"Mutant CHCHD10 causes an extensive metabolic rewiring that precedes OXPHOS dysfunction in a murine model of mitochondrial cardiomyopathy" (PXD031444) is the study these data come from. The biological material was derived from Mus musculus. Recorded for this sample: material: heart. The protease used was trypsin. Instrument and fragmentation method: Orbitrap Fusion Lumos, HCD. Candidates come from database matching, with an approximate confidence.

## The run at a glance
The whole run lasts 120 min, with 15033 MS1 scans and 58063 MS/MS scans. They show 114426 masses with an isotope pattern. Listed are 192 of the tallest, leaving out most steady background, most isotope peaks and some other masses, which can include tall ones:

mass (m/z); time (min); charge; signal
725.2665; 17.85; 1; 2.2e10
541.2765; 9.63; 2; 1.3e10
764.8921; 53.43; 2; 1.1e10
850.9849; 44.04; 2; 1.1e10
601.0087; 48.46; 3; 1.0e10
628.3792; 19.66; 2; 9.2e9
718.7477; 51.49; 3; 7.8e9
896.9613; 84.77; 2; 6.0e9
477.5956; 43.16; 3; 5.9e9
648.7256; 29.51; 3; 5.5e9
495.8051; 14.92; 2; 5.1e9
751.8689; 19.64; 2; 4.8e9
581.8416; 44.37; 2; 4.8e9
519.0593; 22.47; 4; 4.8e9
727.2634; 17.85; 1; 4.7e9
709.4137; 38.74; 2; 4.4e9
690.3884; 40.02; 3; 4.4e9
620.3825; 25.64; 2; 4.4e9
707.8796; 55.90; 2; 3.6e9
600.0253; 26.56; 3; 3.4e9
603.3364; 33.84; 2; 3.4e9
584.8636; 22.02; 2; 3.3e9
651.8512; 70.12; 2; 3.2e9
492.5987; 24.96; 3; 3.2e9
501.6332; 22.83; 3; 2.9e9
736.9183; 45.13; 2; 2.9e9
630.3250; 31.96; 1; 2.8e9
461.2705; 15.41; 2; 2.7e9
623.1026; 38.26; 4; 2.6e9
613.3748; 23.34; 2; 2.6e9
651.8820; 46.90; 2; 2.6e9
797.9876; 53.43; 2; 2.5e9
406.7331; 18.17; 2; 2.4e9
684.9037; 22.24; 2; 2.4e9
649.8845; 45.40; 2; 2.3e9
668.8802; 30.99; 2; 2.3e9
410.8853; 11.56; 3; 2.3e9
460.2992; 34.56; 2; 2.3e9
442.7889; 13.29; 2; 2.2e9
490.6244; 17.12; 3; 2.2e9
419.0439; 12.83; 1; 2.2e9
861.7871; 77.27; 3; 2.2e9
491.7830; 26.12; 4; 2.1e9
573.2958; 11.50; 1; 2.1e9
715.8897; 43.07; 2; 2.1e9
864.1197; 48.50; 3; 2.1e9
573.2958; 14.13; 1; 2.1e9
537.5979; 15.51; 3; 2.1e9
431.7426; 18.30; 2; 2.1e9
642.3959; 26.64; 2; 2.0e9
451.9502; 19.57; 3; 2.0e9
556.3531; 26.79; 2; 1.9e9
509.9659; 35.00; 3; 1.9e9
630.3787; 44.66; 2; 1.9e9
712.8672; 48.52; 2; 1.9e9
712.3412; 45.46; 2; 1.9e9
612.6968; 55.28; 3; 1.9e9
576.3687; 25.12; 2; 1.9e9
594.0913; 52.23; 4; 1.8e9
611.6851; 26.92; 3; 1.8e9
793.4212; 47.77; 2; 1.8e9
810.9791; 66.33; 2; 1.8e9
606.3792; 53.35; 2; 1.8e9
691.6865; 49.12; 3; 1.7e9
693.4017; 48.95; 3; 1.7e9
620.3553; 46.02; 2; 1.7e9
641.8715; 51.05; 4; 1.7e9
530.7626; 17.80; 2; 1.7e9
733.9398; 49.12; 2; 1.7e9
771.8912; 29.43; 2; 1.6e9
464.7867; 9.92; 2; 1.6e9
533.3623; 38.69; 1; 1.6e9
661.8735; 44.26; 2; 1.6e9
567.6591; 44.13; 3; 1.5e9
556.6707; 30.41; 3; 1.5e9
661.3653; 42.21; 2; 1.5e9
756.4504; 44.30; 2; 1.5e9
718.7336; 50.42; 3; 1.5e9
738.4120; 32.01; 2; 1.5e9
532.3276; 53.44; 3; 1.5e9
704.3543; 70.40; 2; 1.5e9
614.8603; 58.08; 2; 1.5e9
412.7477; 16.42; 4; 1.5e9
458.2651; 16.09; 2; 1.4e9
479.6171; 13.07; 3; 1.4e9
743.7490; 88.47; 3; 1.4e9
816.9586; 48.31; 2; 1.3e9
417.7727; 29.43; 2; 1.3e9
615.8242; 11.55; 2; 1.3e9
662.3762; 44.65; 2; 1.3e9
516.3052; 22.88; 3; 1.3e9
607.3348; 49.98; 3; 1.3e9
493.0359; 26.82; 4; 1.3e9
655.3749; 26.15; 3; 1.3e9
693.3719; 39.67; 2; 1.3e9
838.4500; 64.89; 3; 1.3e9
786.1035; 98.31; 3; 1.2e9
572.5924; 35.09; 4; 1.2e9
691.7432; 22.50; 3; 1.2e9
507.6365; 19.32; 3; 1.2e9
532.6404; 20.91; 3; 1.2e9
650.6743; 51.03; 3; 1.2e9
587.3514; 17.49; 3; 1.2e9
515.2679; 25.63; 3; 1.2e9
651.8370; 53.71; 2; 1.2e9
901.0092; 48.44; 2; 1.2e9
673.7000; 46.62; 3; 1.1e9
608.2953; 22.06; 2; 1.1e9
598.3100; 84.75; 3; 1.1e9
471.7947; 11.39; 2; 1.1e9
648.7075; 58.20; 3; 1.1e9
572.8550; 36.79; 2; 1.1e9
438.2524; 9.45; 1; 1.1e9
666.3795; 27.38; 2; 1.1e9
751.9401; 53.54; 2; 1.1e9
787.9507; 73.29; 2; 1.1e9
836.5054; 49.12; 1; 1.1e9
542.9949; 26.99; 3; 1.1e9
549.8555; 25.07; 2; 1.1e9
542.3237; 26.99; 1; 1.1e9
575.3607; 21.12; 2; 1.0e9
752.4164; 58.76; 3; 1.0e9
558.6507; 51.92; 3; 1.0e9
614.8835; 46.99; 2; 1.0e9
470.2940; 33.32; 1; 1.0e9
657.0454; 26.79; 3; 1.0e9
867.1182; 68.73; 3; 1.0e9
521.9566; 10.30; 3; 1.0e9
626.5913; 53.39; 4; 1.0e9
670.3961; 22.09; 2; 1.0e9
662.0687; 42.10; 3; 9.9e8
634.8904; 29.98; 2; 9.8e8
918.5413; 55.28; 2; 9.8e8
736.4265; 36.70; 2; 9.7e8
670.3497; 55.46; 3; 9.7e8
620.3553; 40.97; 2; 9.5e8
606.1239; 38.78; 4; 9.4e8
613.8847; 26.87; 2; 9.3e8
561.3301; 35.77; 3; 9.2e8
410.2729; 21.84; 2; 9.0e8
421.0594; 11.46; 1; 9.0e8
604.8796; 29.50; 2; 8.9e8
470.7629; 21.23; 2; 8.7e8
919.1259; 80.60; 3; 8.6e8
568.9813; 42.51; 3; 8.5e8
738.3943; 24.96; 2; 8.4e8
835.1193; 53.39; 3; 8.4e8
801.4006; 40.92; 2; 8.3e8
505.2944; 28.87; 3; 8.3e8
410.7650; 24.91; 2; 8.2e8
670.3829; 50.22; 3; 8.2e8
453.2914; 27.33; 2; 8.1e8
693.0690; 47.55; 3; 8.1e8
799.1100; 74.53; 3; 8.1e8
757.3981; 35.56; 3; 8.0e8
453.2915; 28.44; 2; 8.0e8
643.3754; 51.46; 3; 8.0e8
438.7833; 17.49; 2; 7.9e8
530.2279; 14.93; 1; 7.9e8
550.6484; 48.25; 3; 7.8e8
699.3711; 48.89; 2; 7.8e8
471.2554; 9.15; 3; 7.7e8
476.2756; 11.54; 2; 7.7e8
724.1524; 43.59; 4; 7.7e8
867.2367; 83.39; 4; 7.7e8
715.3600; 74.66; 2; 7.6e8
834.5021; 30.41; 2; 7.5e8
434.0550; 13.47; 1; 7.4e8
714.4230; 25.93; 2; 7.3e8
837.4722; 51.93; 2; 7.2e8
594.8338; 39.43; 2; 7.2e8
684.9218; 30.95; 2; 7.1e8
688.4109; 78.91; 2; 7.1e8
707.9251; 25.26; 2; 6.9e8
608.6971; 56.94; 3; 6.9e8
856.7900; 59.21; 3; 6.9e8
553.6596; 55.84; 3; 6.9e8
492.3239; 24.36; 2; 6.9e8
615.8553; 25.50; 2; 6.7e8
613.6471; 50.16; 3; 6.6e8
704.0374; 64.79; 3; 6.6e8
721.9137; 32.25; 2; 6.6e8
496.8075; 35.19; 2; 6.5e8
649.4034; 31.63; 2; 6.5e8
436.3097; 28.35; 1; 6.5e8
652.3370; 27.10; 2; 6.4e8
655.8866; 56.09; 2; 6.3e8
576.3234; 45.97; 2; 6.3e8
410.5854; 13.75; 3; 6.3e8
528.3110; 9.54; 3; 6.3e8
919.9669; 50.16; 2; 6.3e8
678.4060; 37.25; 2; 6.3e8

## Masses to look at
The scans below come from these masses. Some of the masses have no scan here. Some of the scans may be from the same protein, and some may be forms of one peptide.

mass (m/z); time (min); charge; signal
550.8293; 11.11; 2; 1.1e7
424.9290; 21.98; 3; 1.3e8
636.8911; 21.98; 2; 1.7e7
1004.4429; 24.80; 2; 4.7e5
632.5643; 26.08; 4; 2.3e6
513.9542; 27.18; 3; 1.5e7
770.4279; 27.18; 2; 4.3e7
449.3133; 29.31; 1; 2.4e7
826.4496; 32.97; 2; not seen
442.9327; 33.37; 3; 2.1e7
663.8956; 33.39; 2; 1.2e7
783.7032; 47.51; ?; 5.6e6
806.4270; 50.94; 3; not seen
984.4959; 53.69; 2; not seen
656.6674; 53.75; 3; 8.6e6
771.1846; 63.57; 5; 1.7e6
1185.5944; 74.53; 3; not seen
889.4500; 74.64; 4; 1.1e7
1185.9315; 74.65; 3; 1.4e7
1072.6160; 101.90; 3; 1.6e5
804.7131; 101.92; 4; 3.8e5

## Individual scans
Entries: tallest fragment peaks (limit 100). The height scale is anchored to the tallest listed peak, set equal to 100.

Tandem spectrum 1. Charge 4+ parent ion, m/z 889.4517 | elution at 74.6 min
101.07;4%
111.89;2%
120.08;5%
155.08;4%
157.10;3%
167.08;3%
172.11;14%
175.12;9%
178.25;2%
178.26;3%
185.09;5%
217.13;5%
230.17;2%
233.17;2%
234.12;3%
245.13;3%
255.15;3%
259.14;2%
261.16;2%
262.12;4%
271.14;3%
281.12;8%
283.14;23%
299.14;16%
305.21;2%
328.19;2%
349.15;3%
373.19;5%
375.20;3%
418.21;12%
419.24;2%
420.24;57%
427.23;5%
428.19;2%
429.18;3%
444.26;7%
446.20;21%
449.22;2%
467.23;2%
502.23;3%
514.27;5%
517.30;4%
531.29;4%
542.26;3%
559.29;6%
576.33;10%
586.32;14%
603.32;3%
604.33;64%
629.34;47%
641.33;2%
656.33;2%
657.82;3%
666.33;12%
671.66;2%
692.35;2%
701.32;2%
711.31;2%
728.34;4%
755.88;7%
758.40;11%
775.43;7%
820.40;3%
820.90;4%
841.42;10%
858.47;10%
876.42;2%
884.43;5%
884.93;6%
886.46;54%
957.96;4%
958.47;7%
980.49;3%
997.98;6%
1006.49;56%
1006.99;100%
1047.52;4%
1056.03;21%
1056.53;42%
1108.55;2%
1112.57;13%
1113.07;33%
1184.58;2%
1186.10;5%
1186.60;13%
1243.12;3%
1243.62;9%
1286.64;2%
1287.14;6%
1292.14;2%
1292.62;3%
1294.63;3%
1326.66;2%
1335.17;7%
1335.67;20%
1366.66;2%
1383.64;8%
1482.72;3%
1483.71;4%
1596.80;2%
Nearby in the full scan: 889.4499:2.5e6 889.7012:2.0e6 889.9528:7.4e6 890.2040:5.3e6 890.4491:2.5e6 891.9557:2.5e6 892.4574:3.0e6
Marked peaks: 175.12 -> y1, 444.26 -> y4, 629.34 -> y6, 841.42 -> y8, 656.33 -> y11++, 755.88 -> y13++, 820.40 -> y14++, 884.43 -> y15++, 957.96 -> y16++, 1006.49 -> y17++, 1056.03 -> y18++, 1112.57 -> y19++, 1186.10 -> y20++, 1243.12 -> y21++, 1286.64 -> y22++, 1335.17 -> y23++, 420.24 -> b1, 517.30 -> b2, 604.33 -> b3, 758.40 -> b5, 886.46 -> b6, 1184.58 -> b9, 259.14 -> y2-NH3, 427.23 -> y4-NH3, 980.49 -> y9-NH3, 1108.55 -> y10-NH3, 1294.63 -> y11-NH3, 997.98 -> y17-NH3++, 1047.52 -> y18-NH3++, 1326.66 -> y23-NH3++, 586.32 -> b3-H2O, 1483.71 -> b24-NH3++, 576.33 -> a3, 858.47 -> a6, 155.08 -> int PG, 157.10 -> int PS-CO, 167.08 -> int PS-H2O, 185.09 -> int PS, 217.13 -> int PF-CO, 233.17 -> int FI-CO, 234.12 -> int NF-CO, 245.13 -> int PF, 261.16 -> int FI, 262.12 -> int NF, 281.12 -> int PSN-H2O, 283.14 -> int PGQ, 299.14 -> int PSN, 349.15 -> int SNF, 373.19 -> int PFQ, 375.20 -> int NFI, 446.20 -> int PSNF, 467.23 -> int PSPGQ, 502.23 -> int PFQE, 559.29 -> int PSNFI, 701.32 -> int PFQEQA, 101.07 -> Q immonium, 120.08 -> F immonium, 305.21 -> cleaved tag, 820.90 -> y14++ 13C, 884.93 -> y15++ 13C, 958.47 -> y16++ 13C, 1006.99 -> y17++ 13C, 1056.53 -> y18++ 13C, 1113.07 -> y19++ 13C, 1186.60 -> y20++ 13C, 1243.62 -> y21++ 13C, 1287.14 -> y22++ 13C, 1335.67 -> y23++ 13C
Interpretation: (+304.21)-DPSPGQPSNFIVPFQEQAWQRPDGQPATR, probability 99%

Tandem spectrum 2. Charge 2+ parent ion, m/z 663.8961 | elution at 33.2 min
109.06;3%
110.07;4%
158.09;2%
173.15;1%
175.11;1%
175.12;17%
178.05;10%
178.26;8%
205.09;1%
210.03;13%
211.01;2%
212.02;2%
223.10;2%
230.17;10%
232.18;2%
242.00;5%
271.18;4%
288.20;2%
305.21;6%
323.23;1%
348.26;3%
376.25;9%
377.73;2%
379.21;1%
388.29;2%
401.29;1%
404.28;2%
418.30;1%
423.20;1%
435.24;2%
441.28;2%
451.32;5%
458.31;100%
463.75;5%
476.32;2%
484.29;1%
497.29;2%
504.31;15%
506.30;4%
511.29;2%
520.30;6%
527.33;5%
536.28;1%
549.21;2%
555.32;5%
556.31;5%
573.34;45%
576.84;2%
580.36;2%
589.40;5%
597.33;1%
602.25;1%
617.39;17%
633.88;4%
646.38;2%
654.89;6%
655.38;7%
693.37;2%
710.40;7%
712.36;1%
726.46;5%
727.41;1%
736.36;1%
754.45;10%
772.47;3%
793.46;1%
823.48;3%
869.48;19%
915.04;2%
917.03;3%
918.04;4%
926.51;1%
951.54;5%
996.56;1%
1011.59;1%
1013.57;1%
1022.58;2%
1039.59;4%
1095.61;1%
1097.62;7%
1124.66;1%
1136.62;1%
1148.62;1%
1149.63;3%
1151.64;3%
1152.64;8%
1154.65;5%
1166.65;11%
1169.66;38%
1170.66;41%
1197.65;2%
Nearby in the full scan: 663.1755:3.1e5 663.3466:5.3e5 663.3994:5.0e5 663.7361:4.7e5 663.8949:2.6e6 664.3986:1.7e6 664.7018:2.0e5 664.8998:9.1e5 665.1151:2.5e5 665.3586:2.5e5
Marked peaks: 175.12 -> y1, 288.20 -> y2, 401.29 -> y3, 458.31 -> y4, 573.34 -> y5, 710.40 -> y6, 823.48 -> y7, 951.54 -> y8, 376.25 -> b1, 504.31 -> b2, 617.39 -> b3, 754.45 -> b4, 377.73 -> b4++, 869.48 -> b5, 435.24 -> b5++, 926.51 -> b6, 463.75 -> b6++, 1039.59 -> b7, 520.30 -> b7++, 576.84 -> b8++, 158.09 -> y1-NH3, 271.18 -> y2-NH3, 441.28 -> y4-NH3, 556.31 -> y5-NH3, 693.37 -> y6-NH3, 511.29 -> b7-H2O++, 348.26 -> a1, 476.32 -> a2, 589.40 -> a3, 726.46 -> a4, 1011.59 -> a7, 654.89 -> precursor-H2O++, 655.38 -> precursor-NH3++, 379.21 -> int QIH, 423.20 -> int IHN(+0.98)G, 110.07 -> H immonium, 305.21 -> cleaved tag
Interpretation: (+304.21)-AQIHN(+0.98)GILR, probability 99%

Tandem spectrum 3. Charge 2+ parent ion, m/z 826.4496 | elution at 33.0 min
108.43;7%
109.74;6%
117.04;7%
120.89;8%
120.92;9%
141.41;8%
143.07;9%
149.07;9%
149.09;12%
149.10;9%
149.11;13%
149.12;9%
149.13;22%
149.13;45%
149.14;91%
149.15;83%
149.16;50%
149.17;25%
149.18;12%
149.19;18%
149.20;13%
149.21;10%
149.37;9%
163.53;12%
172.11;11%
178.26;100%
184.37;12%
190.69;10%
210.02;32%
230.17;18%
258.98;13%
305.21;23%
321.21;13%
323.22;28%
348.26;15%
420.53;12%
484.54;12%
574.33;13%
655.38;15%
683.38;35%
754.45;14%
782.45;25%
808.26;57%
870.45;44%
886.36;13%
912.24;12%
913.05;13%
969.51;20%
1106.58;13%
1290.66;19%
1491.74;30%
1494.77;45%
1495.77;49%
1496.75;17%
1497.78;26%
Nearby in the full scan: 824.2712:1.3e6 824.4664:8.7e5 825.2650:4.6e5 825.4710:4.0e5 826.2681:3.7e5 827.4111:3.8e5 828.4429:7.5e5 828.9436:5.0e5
Marked peaks: 870.45 -> y8, 969.51 -> y9, 1106.58 -> y10, 1290.66 -> y12, 683.38 -> b4, 782.45 -> b5, 655.38 -> a4, 754.45 -> a5, 305.21 -> cleaved tag
Interpretation: (+304.21)-GPSHVPSVSPPMR, probability 90%

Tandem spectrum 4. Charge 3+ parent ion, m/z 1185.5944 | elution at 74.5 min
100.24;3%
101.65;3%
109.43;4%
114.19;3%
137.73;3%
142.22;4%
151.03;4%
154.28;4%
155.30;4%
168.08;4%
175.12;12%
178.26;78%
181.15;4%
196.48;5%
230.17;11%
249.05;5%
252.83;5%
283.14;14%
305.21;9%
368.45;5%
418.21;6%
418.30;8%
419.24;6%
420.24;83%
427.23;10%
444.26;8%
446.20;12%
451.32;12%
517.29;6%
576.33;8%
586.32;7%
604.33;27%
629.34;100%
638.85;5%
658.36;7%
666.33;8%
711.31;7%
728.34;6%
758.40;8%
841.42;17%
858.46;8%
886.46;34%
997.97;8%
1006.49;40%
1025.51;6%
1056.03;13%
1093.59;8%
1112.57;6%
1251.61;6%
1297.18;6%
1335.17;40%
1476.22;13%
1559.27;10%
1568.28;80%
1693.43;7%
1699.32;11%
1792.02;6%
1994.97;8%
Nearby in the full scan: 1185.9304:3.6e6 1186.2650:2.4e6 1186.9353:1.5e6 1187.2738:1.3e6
The same neutral mass as scan 1, at another charge and at about the same time. Shared peaks include that scan's y1, y4, y6, y8, y17++, y18++, y19++ and y23++.
Marked peaks: 175.12 -> y1, 444.26 -> y4, 629.34 -> y6, 841.42 -> y8, 1006.49 -> y17++, 1056.03 -> y18++, 1112.57 -> y19++, 1335.17 -> y23++, 1476.22 -> y26++, 1568.28 -> y28++, 420.24 -> b1, 517.29 -> b2, 604.33 -> b3, 758.40 -> b5, 886.46 -> b6, 427.23 -> y4-NH3, 997.97 -> y17-NH3++, 1559.27 -> y28-H2O++, 586.32 -> b3-H2O, 576.33 -> a3, 283.14 -> int PGQ, 446.20 -> int PSNF, 658.36 -> int PSNFIV, 305.21 -> cleaved tag
Interpretation: (+304.21)-DPSPGQPSNFIVPFQEQAWQRPDGQPATR, probability 90%

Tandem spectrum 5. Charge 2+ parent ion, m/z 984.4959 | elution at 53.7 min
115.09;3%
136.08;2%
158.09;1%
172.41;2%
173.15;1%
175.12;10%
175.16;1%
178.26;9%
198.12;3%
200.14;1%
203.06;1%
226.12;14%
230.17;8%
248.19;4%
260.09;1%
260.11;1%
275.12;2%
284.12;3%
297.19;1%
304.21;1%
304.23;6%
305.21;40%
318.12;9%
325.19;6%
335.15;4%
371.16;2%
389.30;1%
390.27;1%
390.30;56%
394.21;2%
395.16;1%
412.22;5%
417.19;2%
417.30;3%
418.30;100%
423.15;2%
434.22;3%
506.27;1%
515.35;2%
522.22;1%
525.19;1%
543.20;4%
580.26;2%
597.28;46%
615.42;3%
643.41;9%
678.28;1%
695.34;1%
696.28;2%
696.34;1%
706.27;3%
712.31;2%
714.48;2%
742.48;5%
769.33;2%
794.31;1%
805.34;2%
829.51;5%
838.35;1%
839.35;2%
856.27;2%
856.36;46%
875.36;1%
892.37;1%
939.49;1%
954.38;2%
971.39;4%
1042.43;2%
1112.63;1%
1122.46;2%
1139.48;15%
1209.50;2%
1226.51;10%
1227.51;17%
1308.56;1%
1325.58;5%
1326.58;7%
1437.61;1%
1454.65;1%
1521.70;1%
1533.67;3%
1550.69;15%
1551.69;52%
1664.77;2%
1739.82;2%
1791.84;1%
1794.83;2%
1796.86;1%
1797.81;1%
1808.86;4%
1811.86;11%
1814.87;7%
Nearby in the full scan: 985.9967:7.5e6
Marked peaks: 175.12 -> y1, 335.15 -> y2, 434.22 -> y3, 597.28 -> y4, 712.31 -> y5, 769.33 -> y6, 856.36 -> y7, 971.39 -> y8, 1042.43 -> y9, 1139.48 -> y10, 1226.51 -> y11, 1325.58 -> y12, 1550.69 -> y14, 418.30 -> b1, 515.35 -> b2, 643.41 -> b3, 742.48 -> b4, 829.51 -> b5, 1112.63 -> b8, 158.09 -> y1-NH3, 318.12 -> y2-NH3, 417.19 -> y3-NH3, 580.26 -> y4-NH3, 838.35 -> y7-H2O, 1122.46 -> y10-NH3, 1308.56 -> y12-NH3, 1533.67 -> y14-NH3, 390.30 -> a1, 615.42 -> a3, 714.48 -> a4, 198.12 -> int PQ-CO, 226.12 -> int PQ, 260.09 -> int DSG, 260.11 -> int VC(+57.02), 284.12 -> int PAD, 325.19 -> int PQV, 371.16 -> int SPAD, 412.22 -> int PQVS, 423.15 -> int SGDY, 543.20 -> int PADSGD, 136.08 -> Y immonium, 305.21 -> cleaved tag, 1326.58 -> y12 13C
Interpretation: (+304.21)-LPQVSPADSGDYVC(+57.02)R, probability 99%

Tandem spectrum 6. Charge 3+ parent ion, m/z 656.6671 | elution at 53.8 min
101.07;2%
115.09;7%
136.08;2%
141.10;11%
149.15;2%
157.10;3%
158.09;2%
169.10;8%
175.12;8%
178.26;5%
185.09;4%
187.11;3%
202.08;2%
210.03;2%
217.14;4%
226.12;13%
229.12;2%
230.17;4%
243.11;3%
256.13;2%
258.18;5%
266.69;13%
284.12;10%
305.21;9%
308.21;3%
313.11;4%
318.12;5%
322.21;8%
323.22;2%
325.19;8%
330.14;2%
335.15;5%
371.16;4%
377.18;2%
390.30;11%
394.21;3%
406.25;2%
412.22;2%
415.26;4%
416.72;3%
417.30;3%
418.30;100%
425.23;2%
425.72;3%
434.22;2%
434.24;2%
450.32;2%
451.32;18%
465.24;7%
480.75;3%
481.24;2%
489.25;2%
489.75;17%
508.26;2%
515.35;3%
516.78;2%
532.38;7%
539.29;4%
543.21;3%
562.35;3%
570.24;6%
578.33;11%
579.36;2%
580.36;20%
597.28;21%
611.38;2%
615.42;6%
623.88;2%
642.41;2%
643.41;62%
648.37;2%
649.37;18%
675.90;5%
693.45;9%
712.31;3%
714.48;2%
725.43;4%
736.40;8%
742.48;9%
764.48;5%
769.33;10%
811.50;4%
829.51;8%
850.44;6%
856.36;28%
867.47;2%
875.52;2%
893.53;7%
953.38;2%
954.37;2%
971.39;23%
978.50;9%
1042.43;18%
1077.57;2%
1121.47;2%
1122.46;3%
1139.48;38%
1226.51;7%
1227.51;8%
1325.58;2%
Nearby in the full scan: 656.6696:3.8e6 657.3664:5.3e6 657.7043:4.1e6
Same neutral mass as scan 5, at another charge and at about the same time. Recurring here: that scan's y5, y6, y7, y8, y9, y10, y11 and y12.
Marked peaks: 175.12 -> y1, 335.15 -> y2, 434.22 -> y3, 597.28 -> y4, 712.31 -> y5, 769.33 -> y6, 856.36 -> y7, 971.39 -> y8, 1042.43 -> y9, 1139.48 -> y10, 570.24 -> y10++, 1226.51 -> y11, 1325.58 -> y12, 418.30 -> b1, 515.35 -> b2, 643.41 -> b3, 742.48 -> b4, 829.51 -> b5, 158.09 -> y1-NH3, 318.12 -> y2-NH3, 953.38 -> y8-H2O, 1121.47 -> y10-H2O, 1122.46 -> y10-NH3, 811.50 -> b5-H2O, 390.30 -> a1, 615.42 -> a3, 714.48 -> a4, 141.10 -> int PA-CO, 157.10 -> int SP-CO, 169.10 -> int PA, 185.09 -> int SP, 187.11 -> int VS, 226.12 -> int PQ, 256.13 -> int SPA, 284.12 -> int PAD, 325.19 -> int PQV, 371.16 -> int SPAD, 412.22 -> int PQVS, 543.21 -> int PADSGD, 101.07 -> Q immonium, 136.08 -> Y immonium, 305.21 -> cleaved tag, 1227.51 -> y11 13C
Interpretation: (+304.21)-LPQVSPADSGDYVC(+57.02)R, probability 99%
Another precursor seems to contribute: (+304.21)-C(+57.02)IASNQVEALEK(+304.21)/3 at m/z 657.37, with 451.32 -> y1, 578.33 -> b2, 580.36 -> y2, 649.37 -> b3, 693.45 -> y3, 736.40 -> b4, 764.48 -> y4, 850.44 -> b5, 893.53 -> y5, 978.50 -> b6, 1077.57 -> b7

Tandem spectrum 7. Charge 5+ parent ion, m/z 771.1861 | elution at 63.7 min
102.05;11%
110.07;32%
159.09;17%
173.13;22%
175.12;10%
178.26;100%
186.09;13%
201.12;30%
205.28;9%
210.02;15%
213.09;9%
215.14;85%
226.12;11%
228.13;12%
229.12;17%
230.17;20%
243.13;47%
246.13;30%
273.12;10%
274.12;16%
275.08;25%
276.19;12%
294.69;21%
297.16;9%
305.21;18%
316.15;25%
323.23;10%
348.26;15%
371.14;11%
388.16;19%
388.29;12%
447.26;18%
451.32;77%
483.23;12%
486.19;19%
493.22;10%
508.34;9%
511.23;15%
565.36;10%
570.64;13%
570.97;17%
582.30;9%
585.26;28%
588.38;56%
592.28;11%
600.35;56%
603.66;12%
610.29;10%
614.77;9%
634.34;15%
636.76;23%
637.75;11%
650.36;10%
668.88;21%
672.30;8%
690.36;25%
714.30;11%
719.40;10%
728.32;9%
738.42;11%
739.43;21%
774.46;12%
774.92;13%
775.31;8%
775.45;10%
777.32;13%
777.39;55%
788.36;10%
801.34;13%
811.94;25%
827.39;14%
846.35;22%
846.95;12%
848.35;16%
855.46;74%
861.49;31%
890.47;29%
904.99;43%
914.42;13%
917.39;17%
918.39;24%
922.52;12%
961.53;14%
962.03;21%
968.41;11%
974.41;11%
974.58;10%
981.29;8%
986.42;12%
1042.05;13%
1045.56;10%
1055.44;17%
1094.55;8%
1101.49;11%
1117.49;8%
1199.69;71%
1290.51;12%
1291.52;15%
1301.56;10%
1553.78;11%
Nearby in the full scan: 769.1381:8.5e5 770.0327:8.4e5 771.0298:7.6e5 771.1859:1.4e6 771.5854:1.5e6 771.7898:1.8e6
Marked peaks: 451.32 -> y1, 588.38 -> y2, 294.69 -> y2++, 774.46 -> y3, 861.49 -> y4, 974.58 -> y5, 1199.69 -> y7, 600.35 -> y7++, 668.88 -> y8++, 719.40 -> y9++, 811.94 -> y11++, 855.46 -> y12++, 570.64 -> y12+++, 904.99 -> y13++, 603.66 -> y13+++, 961.53 -> y14++, 243.13 -> b2, 728.32 -> b7, 827.39 -> b8, 914.42 -> b9, 614.77 -> b12++, 1553.78 -> y25-H2O++, 215.14 -> a2, 173.13 -> int SL-CO, 186.09 -> int GQ, 201.12 -> int SL, 226.12 -> int PQ, 228.13 -> int LN, 229.12 -> int LD, 246.13 -> int C(+57.02)L-CO, 273.12 -> int GQS, 274.12 -> int C(+57.02)L, 275.08 -> int NC(+57.02), 316.15 -> int VSE, 388.16 -> int LNC(+57.02), 102.05 -> E immonium, 110.07 -> H immonium, 159.09 -> W immonium, 305.21 -> cleaved tag, 570.97 -> y12+++ 13C, 962.03 -> y14++ 13C
Interpretation: IESSSSHVSEGQSLDLNC(+57.02)LVSGQTHPQISWHK(+304.21), probability 99%

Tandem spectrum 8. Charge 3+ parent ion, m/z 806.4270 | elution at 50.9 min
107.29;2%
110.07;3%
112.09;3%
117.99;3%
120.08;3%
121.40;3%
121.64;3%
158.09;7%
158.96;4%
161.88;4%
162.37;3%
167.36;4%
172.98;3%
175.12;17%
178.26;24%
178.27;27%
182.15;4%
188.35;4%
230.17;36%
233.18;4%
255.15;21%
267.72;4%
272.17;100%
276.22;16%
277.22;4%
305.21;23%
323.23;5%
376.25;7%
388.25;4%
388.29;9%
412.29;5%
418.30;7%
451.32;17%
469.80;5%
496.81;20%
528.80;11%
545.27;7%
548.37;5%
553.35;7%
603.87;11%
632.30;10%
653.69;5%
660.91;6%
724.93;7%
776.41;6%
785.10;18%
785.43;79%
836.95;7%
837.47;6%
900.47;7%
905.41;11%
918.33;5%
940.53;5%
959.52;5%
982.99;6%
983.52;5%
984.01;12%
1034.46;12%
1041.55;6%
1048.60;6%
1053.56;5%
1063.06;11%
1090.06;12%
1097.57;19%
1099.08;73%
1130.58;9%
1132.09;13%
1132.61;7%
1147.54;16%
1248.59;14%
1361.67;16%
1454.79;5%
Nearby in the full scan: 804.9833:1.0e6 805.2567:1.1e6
Marked peaks: 175.12 -> y1, 272.17 -> y2, 545.27 -> y5, 632.30 -> y6, 905.41 -> y8, 1034.46 -> y9, 1147.54 -> y10, 1248.59 -> y11, 1361.67 -> y12, 983.52 -> y15++, 528.80 -> b4++, 836.95 -> b9++, 158.09 -> y1-NH3, 255.15 -> y2-NH3, 785.10 -> precursor-CH4SO+++, 112.09 -> R-NH3 immonium, 305.21 -> cleaved tag
Interpretation: (+304.21)-M(+15.99)GK(+304.21)DITLEC(+57.02)ISSGEPR, probability 98%

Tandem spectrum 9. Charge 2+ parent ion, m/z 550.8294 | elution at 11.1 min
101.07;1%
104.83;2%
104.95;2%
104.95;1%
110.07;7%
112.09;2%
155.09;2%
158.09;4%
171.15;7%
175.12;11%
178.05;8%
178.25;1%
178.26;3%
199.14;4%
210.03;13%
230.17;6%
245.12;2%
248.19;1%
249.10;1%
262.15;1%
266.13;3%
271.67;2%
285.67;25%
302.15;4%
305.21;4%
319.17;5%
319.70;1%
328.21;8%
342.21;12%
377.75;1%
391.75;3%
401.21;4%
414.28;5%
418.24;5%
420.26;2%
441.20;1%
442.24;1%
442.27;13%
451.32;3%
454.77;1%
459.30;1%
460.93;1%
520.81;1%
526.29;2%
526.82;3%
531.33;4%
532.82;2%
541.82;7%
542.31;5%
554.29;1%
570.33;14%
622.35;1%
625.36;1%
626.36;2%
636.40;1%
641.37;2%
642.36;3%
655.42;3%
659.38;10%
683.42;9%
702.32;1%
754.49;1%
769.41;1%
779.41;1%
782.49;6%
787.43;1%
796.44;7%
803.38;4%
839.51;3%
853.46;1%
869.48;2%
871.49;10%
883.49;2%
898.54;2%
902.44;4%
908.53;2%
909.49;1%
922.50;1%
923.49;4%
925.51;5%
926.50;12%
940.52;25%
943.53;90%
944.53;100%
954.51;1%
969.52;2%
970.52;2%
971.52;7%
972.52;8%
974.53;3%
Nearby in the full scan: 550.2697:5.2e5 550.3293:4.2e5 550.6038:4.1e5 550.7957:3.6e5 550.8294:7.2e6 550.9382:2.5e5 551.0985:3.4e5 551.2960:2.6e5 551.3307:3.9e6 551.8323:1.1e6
Marked peaks: 175.12 -> y1, 262.15 -> y2, 319.17 -> y3, 418.24 -> y4, 531.33 -> y5, 659.38 -> y6, 442.27 -> b1, 570.33 -> b2, 683.42 -> b3, 782.49 -> b4, 391.75 -> b4++, 839.51 -> b5, 420.26 -> b5++, 158.09 -> y1-NH3, 245.12 -> y2-NH3, 302.15 -> y3-NH3, 401.21 -> y4-NH3, 641.37 -> y6-H2O, 642.36 -> y6-NH3, 908.53 -> b6-H2O, 454.77 -> b6-H2O++, 414.28 -> a1, 655.42 -> a3, 754.49 -> a4, 541.82 -> precursor-H2O++, 542.31 -> precursor-NH3++, 101.07 -> Q immonium, 110.07 -> H immonium, 112.09 -> R-NH3 immonium, 305.21 -> cleaved tag
Interpretation: (+304.21)-HQIVGSR, probability 99%

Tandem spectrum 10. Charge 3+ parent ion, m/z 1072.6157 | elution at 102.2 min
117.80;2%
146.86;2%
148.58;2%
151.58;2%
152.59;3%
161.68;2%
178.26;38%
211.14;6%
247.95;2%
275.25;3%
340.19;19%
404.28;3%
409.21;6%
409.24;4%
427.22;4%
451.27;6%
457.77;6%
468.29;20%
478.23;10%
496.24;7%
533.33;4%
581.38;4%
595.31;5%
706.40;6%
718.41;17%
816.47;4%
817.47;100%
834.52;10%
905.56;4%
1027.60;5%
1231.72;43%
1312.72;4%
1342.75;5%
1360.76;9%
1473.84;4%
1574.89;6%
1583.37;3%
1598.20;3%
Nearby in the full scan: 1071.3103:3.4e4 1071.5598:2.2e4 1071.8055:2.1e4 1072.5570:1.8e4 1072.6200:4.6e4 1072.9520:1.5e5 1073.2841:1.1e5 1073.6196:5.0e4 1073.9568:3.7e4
Marked peaks: 468.29 -> y4, 581.38 -> y5, 834.52 -> y8, 905.56 -> y9, 1231.72 -> y13, 1360.76 -> y14, 1473.84 -> y15, 1574.89 -> y16, 404.28 -> b1, 533.33 -> b2, 718.41 -> b5, 817.47 -> b6, 1027.60 -> b8, 451.27 -> y4-NH3, 1342.75 -> y14-H2O, 1312.72 -> b11-H2O, 211.14 -> int PL, 340.19 -> int PLE, 427.22 -> int PLES
Interpretation: (+304.21)-VEGGAVPLESSVLVTIEPAGTAPGVIPPVR, probability 90%

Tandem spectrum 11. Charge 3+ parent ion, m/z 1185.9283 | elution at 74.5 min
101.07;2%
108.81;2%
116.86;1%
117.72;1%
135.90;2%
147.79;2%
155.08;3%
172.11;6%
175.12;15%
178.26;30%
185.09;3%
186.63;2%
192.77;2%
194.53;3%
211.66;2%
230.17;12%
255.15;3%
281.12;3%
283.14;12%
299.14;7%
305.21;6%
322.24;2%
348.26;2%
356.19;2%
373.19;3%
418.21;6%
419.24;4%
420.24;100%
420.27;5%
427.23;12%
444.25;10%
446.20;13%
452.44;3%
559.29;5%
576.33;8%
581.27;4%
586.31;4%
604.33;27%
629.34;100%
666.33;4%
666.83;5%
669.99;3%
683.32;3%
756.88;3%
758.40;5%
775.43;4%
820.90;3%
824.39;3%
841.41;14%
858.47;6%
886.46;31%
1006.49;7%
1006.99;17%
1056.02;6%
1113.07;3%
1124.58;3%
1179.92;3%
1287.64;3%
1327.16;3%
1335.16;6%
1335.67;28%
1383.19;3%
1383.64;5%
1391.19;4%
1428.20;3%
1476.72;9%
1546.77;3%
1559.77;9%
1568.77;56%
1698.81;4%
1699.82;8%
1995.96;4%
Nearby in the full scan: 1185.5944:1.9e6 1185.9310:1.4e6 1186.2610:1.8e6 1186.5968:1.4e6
Marked peaks: 175.12 -> y1, 444.25 -> y4, 629.34 -> y6, 841.41 -> y8, 820.90 -> y14++, 1006.99 -> y17++, 1113.07 -> y19++, 1335.67 -> y23++, 1428.20 -> y25++, 1476.72 -> y26++, 1568.77 -> y28++, 420.24 -> b1, 604.33 -> b3, 758.40 -> b5, 886.46 -> b6, 427.23 -> y4-NH3, 824.39 -> y8-NH3, 1327.16 -> y23-NH3++, 1391.19 -> y24-NH3++, 1559.77 -> y28-H2O++, 586.31 -> b3-H2O, 576.33 -> a3, 858.47 -> a6, 1179.92 -> precursor-H2O+++, 155.08 -> int PG, 185.09 -> int PS, 281.12 -> int PSN-H2O, 283.14 -> int PGQ, 299.14 -> int PSN, 373.19 -> int PFQ, 446.20 -> int PSNF, 559.29 -> int PSNFI, 581.27 -> int PGQPSN, 101.07 -> Q immonium, 305.21 -> cleaved tag
Interpretation: (+304.21)-DPSPGQPSNFIVPFQEQAWQ(+0.98)RPDGQPATR, probability 35%; (+304.21)-DPSPGQPSNFIVPFQEQ(+0.98)AWQRPDGQPATR, probability 30%; (+304.21)-DPSPGQPSNFIVPFQ(+0.98)EQAWQRPDGQPATR, probability 10%; (+304.21)-DPSPGQPSN(+0.98)FIVPFQEQAWQRPDGQPATR, probability 5%
Localization is not certain.

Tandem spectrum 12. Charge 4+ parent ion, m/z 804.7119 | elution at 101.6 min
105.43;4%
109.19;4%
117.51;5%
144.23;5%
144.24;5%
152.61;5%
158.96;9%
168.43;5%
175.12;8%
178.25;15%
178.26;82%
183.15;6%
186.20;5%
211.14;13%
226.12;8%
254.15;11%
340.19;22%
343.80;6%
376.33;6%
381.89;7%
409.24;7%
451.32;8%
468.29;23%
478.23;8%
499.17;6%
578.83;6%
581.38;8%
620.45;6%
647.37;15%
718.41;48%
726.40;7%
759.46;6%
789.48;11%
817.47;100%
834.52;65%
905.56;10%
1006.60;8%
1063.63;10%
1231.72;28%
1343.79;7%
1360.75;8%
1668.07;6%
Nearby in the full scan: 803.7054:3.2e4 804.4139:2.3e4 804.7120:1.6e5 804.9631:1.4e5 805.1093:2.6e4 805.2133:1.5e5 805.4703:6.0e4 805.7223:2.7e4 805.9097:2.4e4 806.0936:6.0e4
The same neutral mass as scan 10, in a different charge state. Shared peaks include scan 10's b5, b6, y4, y5, y8, y9, y13 and y14.
Marked peaks: 175.12 -> y1, 468.29 -> y4, 581.38 -> y5, 834.52 -> y8, 905.56 -> y9, 1006.60 -> y10, 1063.63 -> y11, 1231.72 -> y13, 1360.75 -> y14, 647.37 -> b4, 718.41 -> b5, 817.47 -> b6, 789.48 -> a6, 183.15 -> int PL-CO, 211.14 -> int PL, 226.12 -> int PAG, 254.15 -> int PGV, 340.19 -> int PLE
Interpretation: (+304.21)-VEGGAVPLESSVLVTIEPAGTAPGVIPPVR, probability 90%

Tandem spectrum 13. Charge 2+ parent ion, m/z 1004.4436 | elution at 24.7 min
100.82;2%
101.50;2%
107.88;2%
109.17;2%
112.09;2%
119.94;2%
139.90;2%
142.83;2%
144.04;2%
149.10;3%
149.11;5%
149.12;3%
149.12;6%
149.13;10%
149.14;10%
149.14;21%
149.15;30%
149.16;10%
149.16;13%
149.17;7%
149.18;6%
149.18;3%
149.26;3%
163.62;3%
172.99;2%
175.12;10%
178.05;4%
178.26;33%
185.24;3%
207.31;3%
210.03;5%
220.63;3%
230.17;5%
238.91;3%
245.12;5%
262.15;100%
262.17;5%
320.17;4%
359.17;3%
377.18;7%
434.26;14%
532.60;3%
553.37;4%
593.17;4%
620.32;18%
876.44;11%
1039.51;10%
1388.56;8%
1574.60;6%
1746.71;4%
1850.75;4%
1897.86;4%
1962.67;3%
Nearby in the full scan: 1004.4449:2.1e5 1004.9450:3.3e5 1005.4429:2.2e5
Marked peaks: 175.12 -> y1, 262.15 -> y2, 377.18 -> y3, 1388.56 -> y12, 434.26 -> b1, 620.32 -> b3, 876.44 -> b6, 1039.51 -> b7, 1746.71 -> b13, 245.12 -> y2-NH3, 359.17 -> y3-H2O, 112.09 -> R-NH3 immonium
Interpretation: (+304.21)-EADQGAYTC(+57.02)EAMN(+0.98)SR, probability 99%

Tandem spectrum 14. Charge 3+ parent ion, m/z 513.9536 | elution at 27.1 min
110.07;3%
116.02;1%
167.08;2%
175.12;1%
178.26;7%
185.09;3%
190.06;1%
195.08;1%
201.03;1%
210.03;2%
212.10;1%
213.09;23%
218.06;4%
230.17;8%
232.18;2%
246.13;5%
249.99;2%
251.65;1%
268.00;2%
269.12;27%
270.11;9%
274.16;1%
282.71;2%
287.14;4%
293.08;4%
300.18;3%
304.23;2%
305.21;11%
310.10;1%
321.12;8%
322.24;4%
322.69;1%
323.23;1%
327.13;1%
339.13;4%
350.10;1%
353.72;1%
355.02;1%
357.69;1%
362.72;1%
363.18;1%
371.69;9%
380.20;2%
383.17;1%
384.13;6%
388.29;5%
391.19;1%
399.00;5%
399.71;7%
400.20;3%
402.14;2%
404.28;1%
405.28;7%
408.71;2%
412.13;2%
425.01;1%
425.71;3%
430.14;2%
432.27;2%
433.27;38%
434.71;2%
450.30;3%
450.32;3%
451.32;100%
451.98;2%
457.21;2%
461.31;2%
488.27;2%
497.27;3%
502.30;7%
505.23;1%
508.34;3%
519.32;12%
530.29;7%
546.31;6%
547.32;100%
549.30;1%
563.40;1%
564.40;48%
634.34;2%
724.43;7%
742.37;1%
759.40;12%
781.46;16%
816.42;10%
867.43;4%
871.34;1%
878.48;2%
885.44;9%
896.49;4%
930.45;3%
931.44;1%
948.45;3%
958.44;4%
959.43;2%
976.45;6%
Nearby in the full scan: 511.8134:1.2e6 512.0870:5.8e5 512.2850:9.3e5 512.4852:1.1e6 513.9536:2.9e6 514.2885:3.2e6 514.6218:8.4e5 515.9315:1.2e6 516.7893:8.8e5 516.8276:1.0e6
Marked peaks: 451.32 -> y1, 564.40 -> y2, 282.71 -> y2++, 724.43 -> y3, 362.72 -> y3++, 781.46 -> y4, 896.49 -> y5, 497.27 -> y6++, 433.27 -> b1, 547.32 -> b2, 759.40 -> b4, 816.42 -> b5, 976.45 -> b6, 878.48 -> y5-H2O, 488.27 -> y6-H2O++, 530.29 -> b2-NH3, 742.37 -> b4-NH3, 958.44 -> b6-H2O, 959.43 -> b6-NH3, 405.28 -> a1, 519.32 -> a2, 948.45 -> a6, 185.09 -> int PD-CO, 190.06 -> int GC(+57.02)-CO, 212.10 -> int NP, 213.09 -> int PD, 218.06 -> int GC(+57.02), 270.11 -> int PDG, 327.13 -> int NPD, 430.14 -> int PDGC(+57.02), 305.21 -> cleaved tag
Interpretation: (+304.21)-QNPDGC(+57.02)LK(+304.21), probability 99%

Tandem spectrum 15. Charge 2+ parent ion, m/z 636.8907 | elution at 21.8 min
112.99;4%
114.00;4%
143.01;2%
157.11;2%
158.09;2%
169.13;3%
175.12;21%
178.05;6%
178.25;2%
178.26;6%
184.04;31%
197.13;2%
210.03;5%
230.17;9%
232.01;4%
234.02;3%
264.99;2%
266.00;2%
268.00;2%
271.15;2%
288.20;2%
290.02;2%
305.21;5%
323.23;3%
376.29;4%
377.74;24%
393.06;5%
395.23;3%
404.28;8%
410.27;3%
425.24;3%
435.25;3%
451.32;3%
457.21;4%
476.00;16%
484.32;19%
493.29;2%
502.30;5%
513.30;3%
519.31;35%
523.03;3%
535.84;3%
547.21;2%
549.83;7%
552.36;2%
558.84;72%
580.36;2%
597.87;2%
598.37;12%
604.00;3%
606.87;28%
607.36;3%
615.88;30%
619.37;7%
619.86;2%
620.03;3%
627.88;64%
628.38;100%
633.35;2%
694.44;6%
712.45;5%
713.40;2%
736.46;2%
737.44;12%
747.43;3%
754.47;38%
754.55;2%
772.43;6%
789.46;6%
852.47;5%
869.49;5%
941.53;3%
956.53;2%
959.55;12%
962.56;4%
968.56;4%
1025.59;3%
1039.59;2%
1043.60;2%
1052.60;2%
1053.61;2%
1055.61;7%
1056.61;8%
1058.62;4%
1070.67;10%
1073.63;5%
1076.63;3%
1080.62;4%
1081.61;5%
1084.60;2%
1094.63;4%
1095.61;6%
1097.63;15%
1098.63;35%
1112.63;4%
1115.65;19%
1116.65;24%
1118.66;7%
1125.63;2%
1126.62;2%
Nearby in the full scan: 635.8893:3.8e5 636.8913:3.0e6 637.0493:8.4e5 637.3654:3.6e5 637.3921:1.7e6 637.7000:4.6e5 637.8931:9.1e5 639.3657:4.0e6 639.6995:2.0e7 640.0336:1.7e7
Marked peaks: 175.12 -> y1, 288.20 -> y2, 484.32 -> y4, 754.47 -> y7, 377.74 -> y7++, 869.49 -> y8, 404.28 -> b1, 519.31 -> b2, 789.46 -> b5, 395.23 -> b5++, 493.29 -> b7++, 549.83 -> b8++, 157.11 -> y1-H2O, 158.09 -> y1-NH3, 737.44 -> y7-NH3, 852.47 -> y8-NH3, 772.43 -> b5-NH3, 968.56 -> b7-NH3, 376.29 -> a1, 627.88 -> precursor-H2O++, 628.38 -> precursor-NH3++, 169.13 -> int PV-CO, 197.13 -> int PV, 271.15 -> int GGR, 305.21 -> cleaved tag
Interpretation: (+304.21)-VDGGRPVLR, probability 98%

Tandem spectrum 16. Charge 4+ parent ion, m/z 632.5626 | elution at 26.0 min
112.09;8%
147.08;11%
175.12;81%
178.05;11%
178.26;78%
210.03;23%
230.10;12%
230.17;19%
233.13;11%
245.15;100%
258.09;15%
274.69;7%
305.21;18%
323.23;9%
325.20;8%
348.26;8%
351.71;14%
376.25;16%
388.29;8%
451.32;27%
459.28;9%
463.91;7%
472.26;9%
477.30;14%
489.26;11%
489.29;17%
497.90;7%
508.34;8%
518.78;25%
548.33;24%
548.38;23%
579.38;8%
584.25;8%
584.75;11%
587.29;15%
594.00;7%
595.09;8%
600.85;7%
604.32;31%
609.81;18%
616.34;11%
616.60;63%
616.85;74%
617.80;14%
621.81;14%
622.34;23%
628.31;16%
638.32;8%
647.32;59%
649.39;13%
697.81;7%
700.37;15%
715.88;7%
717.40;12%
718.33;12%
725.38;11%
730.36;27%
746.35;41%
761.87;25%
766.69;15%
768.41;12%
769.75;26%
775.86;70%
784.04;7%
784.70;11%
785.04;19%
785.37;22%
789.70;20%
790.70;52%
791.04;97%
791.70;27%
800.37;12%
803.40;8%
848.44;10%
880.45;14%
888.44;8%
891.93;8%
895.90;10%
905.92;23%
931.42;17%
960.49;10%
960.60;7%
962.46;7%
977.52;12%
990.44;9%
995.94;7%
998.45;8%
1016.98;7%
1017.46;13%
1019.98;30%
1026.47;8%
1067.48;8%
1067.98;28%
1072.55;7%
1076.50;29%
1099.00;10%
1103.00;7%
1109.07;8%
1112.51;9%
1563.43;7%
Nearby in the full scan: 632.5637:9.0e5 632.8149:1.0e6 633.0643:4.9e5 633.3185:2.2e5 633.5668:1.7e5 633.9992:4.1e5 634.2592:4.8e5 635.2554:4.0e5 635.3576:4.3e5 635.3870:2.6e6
Marked peaks: 175.12 -> y1, 489.29 -> y4, 245.15 -> y4++, 604.32 -> y5, 717.40 -> y6, 977.52 -> y8, 489.26 -> y8++, 617.80 -> y10++, 697.81 -> y11++, 746.35 -> y12++, 497.90 -> y12+++, 990.44 -> y16++, 1076.50 -> y18++, 376.25 -> b1, 477.30 -> b2, 548.33 -> b3, 649.39 -> b4, 880.45 -> b6, 518.78 -> b7++, 647.32 -> b9++, 775.86 -> b11++, 905.92 -> b13++, 962.46 -> b14++, 1019.98 -> b15++, 1099.00 -> b17++, 785.04 -> b18+++, 472.26 -> y4-NH3, 587.29 -> y5-NH3, 700.37 -> y6-NH3, 960.49 -> y8-NH3, 895.90 -> y14-NH3++, 931.42 -> y15-NH3++, 1016.98 -> y17-H2O++, 1017.46 -> y17-NH3++, 1067.48 -> y18-H2O++, 1067.98 -> y18-NH3++, 459.28 -> b2-H2O, 638.32 -> b9-H2O++, 348.26 -> a1, 628.31 -> precursor-NH3++++, 230.10 -> int PC(+57.02)-CO, 258.09 -> int PC(+57.02), 112.09 -> R-NH3 immonium, 305.21 -> cleaved tag
Interpretation: (+304.21)-ATATAC(+57.02)RPC(+57.02)PC(+57.02)PYIDASRR, probability 99%

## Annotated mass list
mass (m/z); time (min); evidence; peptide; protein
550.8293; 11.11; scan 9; (+304.21)-HQIVGSR; Hspg2
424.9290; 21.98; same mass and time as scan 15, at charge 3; (+304.21)-VDGGRPVLR; Hspg2
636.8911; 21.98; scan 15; (+304.21)-VDGGRPVLR; Hspg2
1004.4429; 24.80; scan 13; (+304.21)-EADQGAYTC(+57.02)EAMN(+0.98)SR; Hspg2
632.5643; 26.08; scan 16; (+304.21)-ATATAC(+57.02)RPC(+57.02)PC(+57.02)PYIDASRR; Hspg2
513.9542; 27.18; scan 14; (+304.21)-QNPDGC(+57.02)LK(+304.21); Hspg2
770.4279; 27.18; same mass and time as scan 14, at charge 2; (+304.21)-QNPDGC(+57.02)LK(+304.21); Hspg2
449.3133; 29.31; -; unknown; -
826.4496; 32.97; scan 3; (+304.21)-GPSHVPSVSPPMR; Hspg2
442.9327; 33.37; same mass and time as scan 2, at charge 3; (+304.21)-AQIHN(+0.98)GILR; Hspg2
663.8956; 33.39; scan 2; (+304.21)-AQIHN(+0.98)GILR; Hspg2
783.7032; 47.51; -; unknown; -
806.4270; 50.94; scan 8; (+304.21)-M(+15.99)GK(+304.21)DITLEC(+57.02)ISSGEPR; Hspg2
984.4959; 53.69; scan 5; (+304.21)-LPQVSPADSGDYVC(+57.02)R; Hspg2
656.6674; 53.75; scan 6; (+304.21)-LPQVSPADSGDYVC(+57.02)R; Hspg2
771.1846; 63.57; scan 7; IESSSSHVSEGQSLDLNC(+57.02)LVSGQTHPQISWHK(+304.21); Hspg2
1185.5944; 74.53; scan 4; (+304.21)-DPSPGQPSNFIVPFQEQAWQRPDGQPATR; Hspg2
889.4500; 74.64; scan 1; (+304.21)-DPSPGQPSNFIVPFQEQAWQRPDGQPATR; Hspg2
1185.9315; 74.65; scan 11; (+304.21)-DPSPGQPSNFIVPFQEQAWQ(+0.98)RPDGQPATR (site uncertain); Hspg2
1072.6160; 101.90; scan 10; (+304.21)-VEGGAVPLESSVLVTIEPAGTAPGVIPPVR; Hspg2
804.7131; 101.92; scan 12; (+304.21)-VEGGAVPLESSVLVTIEPAGTAPGVIPPVR; Hspg2

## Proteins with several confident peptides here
- Scans 1, 2, 3, 4, 5, 6, 7, 8, 9, 10, 11, 12, 13, 14, 15 and 16: 12 peptides of Basement membrane-specific heparan sulfate proteoglycan core protein (Hspg2, E9PZ16). These scans cover residues 471-485, 806-824, 916-923, 1046-1074, 1910-1918, 2103-2117, 2409-2470, 2576-2582, 2619-2631, 3123-3138 and 4022-4030 of its 4383 residues.